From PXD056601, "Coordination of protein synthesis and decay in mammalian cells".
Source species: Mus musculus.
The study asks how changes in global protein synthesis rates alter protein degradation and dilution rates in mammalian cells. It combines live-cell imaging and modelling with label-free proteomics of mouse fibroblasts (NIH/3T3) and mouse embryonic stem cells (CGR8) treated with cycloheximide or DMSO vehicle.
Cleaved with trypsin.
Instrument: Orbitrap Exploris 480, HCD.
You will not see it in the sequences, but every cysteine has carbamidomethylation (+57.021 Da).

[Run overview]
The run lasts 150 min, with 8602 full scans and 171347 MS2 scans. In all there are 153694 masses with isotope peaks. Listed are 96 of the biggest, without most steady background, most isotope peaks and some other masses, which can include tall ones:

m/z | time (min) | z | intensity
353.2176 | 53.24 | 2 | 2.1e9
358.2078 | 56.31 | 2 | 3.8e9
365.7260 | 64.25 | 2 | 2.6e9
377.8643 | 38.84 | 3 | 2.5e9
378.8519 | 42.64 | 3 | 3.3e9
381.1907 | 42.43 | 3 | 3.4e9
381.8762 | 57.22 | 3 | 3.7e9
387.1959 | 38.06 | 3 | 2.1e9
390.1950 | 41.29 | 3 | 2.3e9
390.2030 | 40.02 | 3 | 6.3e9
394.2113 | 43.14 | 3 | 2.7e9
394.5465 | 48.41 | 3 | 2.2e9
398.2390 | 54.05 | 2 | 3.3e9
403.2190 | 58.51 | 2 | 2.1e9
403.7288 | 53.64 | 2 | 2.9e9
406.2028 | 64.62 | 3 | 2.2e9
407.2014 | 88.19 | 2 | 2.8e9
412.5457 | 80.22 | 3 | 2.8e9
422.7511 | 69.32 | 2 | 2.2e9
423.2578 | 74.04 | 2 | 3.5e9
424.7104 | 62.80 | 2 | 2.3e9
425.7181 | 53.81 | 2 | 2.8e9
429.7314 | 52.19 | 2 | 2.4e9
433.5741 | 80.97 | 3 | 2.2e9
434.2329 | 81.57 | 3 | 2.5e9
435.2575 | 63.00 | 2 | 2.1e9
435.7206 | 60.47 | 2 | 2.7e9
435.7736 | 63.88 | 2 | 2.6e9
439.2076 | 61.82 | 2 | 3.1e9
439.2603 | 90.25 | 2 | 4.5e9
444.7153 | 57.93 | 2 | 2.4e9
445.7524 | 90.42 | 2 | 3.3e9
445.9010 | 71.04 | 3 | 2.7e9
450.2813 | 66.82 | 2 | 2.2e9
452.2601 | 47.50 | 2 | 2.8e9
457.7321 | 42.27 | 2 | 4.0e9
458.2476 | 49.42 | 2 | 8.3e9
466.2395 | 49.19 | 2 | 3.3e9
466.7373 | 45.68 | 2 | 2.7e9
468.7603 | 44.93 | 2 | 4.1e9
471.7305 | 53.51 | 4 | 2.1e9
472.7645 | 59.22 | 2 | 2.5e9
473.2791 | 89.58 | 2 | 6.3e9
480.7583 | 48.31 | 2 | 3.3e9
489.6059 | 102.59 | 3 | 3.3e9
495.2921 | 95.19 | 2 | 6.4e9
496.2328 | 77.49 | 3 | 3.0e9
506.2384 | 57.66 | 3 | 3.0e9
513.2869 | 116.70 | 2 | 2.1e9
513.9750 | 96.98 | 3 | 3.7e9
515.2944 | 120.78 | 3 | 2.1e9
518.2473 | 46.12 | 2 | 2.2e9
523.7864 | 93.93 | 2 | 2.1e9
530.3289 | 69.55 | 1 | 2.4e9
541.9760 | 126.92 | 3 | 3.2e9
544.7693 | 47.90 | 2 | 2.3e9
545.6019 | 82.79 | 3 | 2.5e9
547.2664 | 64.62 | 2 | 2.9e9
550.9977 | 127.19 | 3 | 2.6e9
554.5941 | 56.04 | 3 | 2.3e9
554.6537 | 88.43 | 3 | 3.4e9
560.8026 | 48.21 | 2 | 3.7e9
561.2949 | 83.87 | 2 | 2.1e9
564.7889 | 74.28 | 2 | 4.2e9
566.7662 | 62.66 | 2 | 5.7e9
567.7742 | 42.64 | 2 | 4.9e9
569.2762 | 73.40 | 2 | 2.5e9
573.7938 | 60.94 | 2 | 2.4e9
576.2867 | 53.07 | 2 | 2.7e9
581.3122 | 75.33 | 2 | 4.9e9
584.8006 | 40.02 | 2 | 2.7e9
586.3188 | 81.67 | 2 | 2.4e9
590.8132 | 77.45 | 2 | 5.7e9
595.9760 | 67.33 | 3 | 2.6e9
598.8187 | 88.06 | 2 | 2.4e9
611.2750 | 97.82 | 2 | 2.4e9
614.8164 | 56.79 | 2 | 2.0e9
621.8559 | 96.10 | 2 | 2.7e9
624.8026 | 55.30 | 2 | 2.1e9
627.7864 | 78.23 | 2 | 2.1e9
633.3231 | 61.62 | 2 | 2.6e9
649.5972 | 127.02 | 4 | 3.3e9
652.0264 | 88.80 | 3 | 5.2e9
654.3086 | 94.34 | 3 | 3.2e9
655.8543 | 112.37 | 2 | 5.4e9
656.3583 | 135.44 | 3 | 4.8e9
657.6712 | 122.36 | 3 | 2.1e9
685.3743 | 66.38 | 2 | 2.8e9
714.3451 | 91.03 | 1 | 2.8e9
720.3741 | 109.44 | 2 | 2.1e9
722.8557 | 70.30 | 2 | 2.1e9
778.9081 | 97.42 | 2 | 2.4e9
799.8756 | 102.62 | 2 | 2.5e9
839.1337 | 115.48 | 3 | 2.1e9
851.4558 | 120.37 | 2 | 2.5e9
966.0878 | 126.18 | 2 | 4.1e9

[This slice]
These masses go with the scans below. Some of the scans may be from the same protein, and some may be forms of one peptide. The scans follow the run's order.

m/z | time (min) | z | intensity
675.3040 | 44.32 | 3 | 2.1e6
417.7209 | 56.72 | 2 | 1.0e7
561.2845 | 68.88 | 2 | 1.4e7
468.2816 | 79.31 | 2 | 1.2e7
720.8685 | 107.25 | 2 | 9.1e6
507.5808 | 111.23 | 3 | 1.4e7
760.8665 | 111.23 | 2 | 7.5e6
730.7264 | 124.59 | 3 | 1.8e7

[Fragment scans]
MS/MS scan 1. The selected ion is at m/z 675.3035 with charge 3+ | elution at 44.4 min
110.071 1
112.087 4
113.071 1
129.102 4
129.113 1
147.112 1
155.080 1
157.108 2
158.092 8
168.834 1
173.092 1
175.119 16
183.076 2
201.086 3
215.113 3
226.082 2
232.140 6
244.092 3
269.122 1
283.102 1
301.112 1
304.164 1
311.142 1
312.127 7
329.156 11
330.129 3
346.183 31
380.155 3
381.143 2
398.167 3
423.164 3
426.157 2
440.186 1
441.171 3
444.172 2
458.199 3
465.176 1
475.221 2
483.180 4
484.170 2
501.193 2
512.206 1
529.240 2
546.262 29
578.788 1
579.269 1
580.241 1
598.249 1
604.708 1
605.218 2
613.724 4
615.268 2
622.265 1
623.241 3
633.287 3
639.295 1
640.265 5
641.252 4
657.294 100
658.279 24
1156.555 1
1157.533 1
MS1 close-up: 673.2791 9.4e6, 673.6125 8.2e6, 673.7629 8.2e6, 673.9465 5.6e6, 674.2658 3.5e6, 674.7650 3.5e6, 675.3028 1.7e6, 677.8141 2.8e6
Best hit: not identified

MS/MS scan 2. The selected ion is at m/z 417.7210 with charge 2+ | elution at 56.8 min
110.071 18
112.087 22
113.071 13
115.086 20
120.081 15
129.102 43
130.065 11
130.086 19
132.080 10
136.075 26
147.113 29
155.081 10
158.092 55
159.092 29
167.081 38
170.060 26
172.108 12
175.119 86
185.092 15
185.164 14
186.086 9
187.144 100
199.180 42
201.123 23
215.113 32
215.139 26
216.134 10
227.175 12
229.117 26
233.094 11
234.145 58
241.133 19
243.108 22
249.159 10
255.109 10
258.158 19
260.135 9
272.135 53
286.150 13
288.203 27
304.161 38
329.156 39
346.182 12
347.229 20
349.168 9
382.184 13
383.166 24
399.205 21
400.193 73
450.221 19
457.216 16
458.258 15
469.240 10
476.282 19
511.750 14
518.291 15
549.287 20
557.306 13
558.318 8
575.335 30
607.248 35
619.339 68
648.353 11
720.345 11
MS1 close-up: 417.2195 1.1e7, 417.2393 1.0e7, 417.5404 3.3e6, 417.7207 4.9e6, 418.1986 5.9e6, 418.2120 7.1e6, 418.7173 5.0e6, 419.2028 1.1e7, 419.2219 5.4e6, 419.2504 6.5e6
Best hit: WVVTDSK, probability 90%
Protein: Disco-interacting protein 2 homolog B (Dip2b, Q3UH60)
Fragment matches: 129.10 is y1-H2O+ | 130.09 is y1-NH3+ | 147.11 is y1+ | 159.09 is imm W | 216.13 is y2-H2O+ | 234.15 is y2+ | 258.16 is a2+ | 286.15 is b2+ | 349.17 is y3+ | 450.22 is y4+ | 549.29 is y5+ | 648.35 is y6+

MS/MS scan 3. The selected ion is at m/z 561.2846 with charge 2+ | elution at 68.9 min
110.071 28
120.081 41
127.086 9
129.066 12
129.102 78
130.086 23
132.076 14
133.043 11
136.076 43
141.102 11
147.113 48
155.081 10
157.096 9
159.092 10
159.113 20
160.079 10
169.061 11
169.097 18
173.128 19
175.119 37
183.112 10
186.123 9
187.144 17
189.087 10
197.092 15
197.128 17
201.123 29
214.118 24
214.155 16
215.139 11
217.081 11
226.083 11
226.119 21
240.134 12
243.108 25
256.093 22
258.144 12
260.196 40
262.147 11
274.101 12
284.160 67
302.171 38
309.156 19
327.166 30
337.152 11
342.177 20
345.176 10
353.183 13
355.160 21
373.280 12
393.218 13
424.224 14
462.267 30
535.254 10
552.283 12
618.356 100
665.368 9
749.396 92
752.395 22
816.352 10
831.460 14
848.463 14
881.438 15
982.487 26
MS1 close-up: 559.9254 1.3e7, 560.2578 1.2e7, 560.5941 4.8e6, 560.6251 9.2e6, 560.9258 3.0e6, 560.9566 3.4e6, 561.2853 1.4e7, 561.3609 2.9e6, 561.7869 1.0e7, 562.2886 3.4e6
Best hit: EGSVMGVTVSR, probability 99%
Protein: Disco-interacting protein 2 homolog B (Dip2b, Q3UH60)
Fragment matches: 169.06 is b2-H2O+ | 175.12 is y1+ | 240.13 is internal-GVT-H2O | 256.09 is b3-H2O+ | 258.14 is internal-GVT | 262.15 is y2+ | 274.10 is b3+ | 355.16 is b4-H2O+ | 462.27 is y4+ | 552.28 is p-H2O++ | 618.36 is y6+ | 749.40 is y7+ | 848.46 is y8+

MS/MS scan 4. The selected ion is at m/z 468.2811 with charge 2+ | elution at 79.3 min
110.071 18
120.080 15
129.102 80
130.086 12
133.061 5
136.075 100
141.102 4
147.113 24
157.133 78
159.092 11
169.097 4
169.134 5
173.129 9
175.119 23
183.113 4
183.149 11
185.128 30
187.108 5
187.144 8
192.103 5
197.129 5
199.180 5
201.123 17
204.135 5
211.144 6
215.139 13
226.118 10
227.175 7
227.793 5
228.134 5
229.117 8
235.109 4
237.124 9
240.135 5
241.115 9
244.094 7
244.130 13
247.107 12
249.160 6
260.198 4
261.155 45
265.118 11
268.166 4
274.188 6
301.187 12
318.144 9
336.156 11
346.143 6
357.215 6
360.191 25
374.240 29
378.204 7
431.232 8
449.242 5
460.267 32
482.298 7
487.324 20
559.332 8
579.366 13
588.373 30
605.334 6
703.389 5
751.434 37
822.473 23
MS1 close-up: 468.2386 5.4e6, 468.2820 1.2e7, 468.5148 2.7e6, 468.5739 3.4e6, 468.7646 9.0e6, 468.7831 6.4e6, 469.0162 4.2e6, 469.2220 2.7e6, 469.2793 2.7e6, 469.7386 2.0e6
Best hit: LAYTLLNK, probability 99%
Protein: Disco-interacting protein 2 homolog B (Dip2b, Q3UH60) (or a close relative)
Fragment matches: 129.10 is y1-H2O+ | 130.09 is y1-NH3+ | 136.08 is imm Y | 147.11 is y1+ | 157.13 is a2+ | 185.13 is b2+ | 187.14 is internal-TL-CO | 197.13 is internal-TL-H2O | 199.18 is internal-LL-CO | 215.14 is internal-TL | 227.18 is internal-LL | 228.13 is internal-LN | 235.11 is internal-AY | 237.12 is internal-YT-CO | 244.13 is y2-NH3+ | 247.11 is internal-YT-H2O | 261.16 is y2+ | 265.12 is internal-YT | 318.14 is internal-AYT-H2O | 336.16 is internal-AYT | 357.22 is y3-NH3+ | 360.19 is internal-YTL-H2O | 374.24 is y3+ | 378.20 is internal-YTL | 431.23 is b4-H2O+ | 449.24 is b4+ | 487.32 is y4+ | 588.37 is y5+ | 751.43 is y6+ | 822.47 is y7+

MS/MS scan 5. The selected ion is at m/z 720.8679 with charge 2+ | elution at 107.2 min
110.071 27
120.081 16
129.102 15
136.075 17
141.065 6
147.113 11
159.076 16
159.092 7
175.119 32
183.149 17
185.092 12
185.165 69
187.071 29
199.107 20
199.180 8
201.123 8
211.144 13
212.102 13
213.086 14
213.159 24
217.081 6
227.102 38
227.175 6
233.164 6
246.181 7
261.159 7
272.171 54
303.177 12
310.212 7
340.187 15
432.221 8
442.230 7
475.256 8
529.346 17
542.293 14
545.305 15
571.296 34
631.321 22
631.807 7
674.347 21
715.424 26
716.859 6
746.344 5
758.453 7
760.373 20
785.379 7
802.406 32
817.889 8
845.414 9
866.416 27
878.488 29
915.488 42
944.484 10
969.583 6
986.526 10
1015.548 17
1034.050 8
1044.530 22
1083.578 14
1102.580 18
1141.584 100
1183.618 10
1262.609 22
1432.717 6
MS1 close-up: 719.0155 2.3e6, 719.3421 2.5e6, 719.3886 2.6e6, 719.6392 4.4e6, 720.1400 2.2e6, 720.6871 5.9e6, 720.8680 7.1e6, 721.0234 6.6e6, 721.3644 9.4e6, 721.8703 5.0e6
Best hit: DALPELQELEAGR, probability 99%
Protein: Ribosome biogenesis protein SLX9 homolog (Slx9, P58468)
Fragment matches: 159.08 is a2+ | 175.12 is y1+ | 187.07 is b2+ | 303.18 is y3+ | 340.19 is internal-LPE | 432.22 is y4+ | 545.31 is y5+ | 571.30 is y10++ | 674.35 is y6+ | 785.38 is y7-NH3+ | 802.41 is y7+ | 915.49 is y8+ | 1044.53 is y9+ | 1141.58 is y10+
Probable second peptide in the scan: LVTDPDSGLCSHYWGAIIR, 3+, precursor 720.69. Ions: 213.16 is b2+ | 529.35 is y5+ | 715.42 is y6+ | 878.49 is y7+ | 1015.55 is y8+ | 1102.58 is y9+ | 1262.61 is y10+ | 1432.72 is y12+

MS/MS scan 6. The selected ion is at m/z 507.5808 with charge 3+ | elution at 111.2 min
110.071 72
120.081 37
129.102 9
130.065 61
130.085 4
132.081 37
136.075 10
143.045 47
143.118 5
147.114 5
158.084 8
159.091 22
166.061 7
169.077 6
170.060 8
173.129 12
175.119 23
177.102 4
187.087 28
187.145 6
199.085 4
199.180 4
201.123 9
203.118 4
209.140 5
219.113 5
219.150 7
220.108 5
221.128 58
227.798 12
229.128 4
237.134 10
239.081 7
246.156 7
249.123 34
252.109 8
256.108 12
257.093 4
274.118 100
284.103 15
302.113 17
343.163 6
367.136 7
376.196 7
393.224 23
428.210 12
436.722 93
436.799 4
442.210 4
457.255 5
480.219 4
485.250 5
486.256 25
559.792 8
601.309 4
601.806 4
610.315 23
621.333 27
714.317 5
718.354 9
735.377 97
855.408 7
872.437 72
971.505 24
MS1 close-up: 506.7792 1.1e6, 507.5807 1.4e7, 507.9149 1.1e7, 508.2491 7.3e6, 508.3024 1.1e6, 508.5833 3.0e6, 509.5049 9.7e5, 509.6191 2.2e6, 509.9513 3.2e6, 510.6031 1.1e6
Best hit: DWTFVHNDIFAR, probability 99%
Protein: Ribosome biogenesis protein SLX9 homolog (Slx9, P58468)
Fragment matches: 110.07 is imm H | 120.08 is imm F | 159.09 is imm W | 175.12 is y1+ | 209.14 is internal-VH-CO | 219.11 is internal-FA | 221.13 is internal-TF-CO | 229.13 is y2-NH3+ | 237.13 is internal-VH | 246.16 is y2+ | 249.12 is internal-TF | 252.11 is internal-HN | 274.12 is a2+ | 284.10 is b2-H2O+ | 302.11 is b2+ | 343.16 is internal-NDI | 367.14 is internal-HND | 376.20 is y3-NH3+ | 393.22 is y3+ | 428.21 is y7-NH3++ | 436.72 is y7++ | 480.22 is internal-HNDI | 485.25 is internal-TFVH | 486.26 is y8++ | 559.79 is y9++ | 601.31 is y10-H2O++ | 601.81 is y10-NH3++ | 610.32 is y10++ | 621.33 is y5+ | 718.35 is y6-NH3+ | 735.38 is y6+ | 855.41 is y7-NH3+ | 872.44 is y7+ | 971.51 is y8+

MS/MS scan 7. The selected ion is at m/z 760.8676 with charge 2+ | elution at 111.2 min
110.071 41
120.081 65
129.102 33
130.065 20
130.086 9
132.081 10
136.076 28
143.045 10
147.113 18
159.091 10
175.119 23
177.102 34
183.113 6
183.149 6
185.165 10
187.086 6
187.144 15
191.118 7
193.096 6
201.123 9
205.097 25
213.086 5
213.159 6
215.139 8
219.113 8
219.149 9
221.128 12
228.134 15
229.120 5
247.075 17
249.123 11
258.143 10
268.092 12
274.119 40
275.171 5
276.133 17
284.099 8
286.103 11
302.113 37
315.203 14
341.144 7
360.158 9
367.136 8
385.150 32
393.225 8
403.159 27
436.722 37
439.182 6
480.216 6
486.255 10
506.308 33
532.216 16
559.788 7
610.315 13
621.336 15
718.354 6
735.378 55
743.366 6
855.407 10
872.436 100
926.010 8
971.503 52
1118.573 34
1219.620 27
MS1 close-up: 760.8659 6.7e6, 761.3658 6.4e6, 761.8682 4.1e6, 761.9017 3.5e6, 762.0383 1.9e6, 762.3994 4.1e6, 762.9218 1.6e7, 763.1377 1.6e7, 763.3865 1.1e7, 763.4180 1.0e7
The same neutral mass as scan 6, at another charge and at about the same time. Shared peaks include that scan's y5+, y6+, y7+, y7++, y8+, y8++, y9++ and y10++.
Best hit: DWTFVHNDIFAR, probability 99%
Protein: Ribosome biogenesis protein SLX9 homolog (Slx9, P58468)
Fragment matches: 110.07 is imm H | 120.08 is imm F | 159.09 is imm W | 175.12 is y1+ | 191.12 is internal-FA-CO | 219.11 is internal-FA | 221.13 is internal-TF-CO | 249.12 is internal-TF | 274.12 is a2+ | 284.10 is b2-H2O+ | 302.11 is b2+ | 367.14 is internal-HND | 385.15 is b3-H2O+ | 393.23 is y3+ | 403.16 is b3+ | 436.72 is y7++ | 480.22 is internal-HNDI | 486.26 is y8++ | 506.31 is y4+ | 532.22 is b4-H2O+ | 559.79 is y9++ | 610.32 is y10++ | 621.34 is y5+ | 718.35 is y6-NH3+ | 735.38 is y6+ | 855.41 is y7-NH3+ | 872.44 is y7+ | 971.50 is y8+ | 1118.57 is y9+ | 1219.62 is y10+

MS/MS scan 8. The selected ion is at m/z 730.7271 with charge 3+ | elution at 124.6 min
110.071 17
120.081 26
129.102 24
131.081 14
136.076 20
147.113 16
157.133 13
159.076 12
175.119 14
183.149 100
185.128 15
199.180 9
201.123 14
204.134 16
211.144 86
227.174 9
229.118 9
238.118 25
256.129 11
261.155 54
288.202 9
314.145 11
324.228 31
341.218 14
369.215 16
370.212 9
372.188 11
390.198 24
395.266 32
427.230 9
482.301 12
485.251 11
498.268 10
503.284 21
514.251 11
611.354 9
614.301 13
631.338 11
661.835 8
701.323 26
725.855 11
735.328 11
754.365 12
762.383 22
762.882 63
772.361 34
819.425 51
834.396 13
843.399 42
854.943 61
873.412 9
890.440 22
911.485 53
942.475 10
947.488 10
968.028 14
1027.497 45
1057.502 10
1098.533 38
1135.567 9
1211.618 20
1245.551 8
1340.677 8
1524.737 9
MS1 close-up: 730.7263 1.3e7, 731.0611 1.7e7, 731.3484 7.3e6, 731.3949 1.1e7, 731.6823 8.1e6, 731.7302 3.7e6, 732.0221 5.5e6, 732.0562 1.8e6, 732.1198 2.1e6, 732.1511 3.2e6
Best hit: ASPLLAIGQQLAHQMQLEGGK, probability 99%
Protein: Ribosome biogenesis protein SLX9 homolog (Slx9, P58468)
Fragment matches: 110.07 is imm H | 129.10 is y1-H2O+ | 131.08 is y3++ | 147.11 is y1+ | 157.13 is internal-LA-CO | 159.08 is b2+ | 183.15 is internal-PL-CO | 185.13 is internal-LA | 199.18 is internal-LL-CO | 204.13 is y2+ | 211.14 is internal-PL | 227.17 is internal-LL | 238.12 is b3-H2O+ | 256.13 is b3+ | 261.16 is y3+ | 314.15 is internal-GQQ | 324.23 is internal-PLL | 341.22 is a4+ | 369.22 is b4+ | 372.19 is y4-H2O+ | 390.20 is y4+ | 395.27 is internal-PLLA | 427.23 is internal-IGQQ | 482.30 is b5+ | 503.28 is y5+ | 514.25 is y9++ | 631.34 is y6+ | 661.84 is y12-NH3++ | 725.86 is y13-NH3++ | 754.37 is y14-NH3++ | 762.38 is y7+ | 762.88 is y14++ | 819.43 is y15++ | 854.94 is y16++ | 873.41 is y8-NH3+ | 890.44 is y8+ | 911.49 is y17++ | 968.03 is y18++ | 1027.50 is y9+ | 1098.53 is y10+ | 1211.62 is y11+
Probable second peptide in the scan: AGYTDQVVIGMDVAASEFYR, 3+, precursor 731.35. Ions: 175.12 is y1+ | 485.25 is y3+ | 701.32 is y5+ | 735.33 is b7+ | 772.36 is y6+ | 834.40 is b8+ | 843.40 is y7+ | 947.49 is b9+ | 1245.55 is y11+

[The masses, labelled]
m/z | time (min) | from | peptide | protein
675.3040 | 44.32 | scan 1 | unknown | -
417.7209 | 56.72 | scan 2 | WVVTDSK | Dip2b
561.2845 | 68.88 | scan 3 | EGSVMGVTVSR | Dip2b
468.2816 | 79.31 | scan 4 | LAYTLLNK | Dip2b (or a close relative)
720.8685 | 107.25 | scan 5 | DALPELQELEAGR | Slx9
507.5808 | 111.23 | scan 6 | DWTFVHNDIFAR | Slx9
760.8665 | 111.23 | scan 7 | DWTFVHNDIFAR | Slx9
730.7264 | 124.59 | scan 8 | ASPLLAIGQQLAHQMQLEGGK | Slx9

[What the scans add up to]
- Scans 2, 3 and 4: 3 peptides of Disco-interacting protein 2 homolog B (Dip2b, Q3UH60). These scans cover residues 379-386, 485-491 and 521-531 of its 1574 residues. 1 of the peptides could also come from a close relative.
- Scans 5, 6, 7 and 8: 3 peptides of Ribosome biogenesis protein SLX9 homolog (Slx9, P58468). These scans cover residues 47-58, 137-149 and 197-217 of its 219 residues.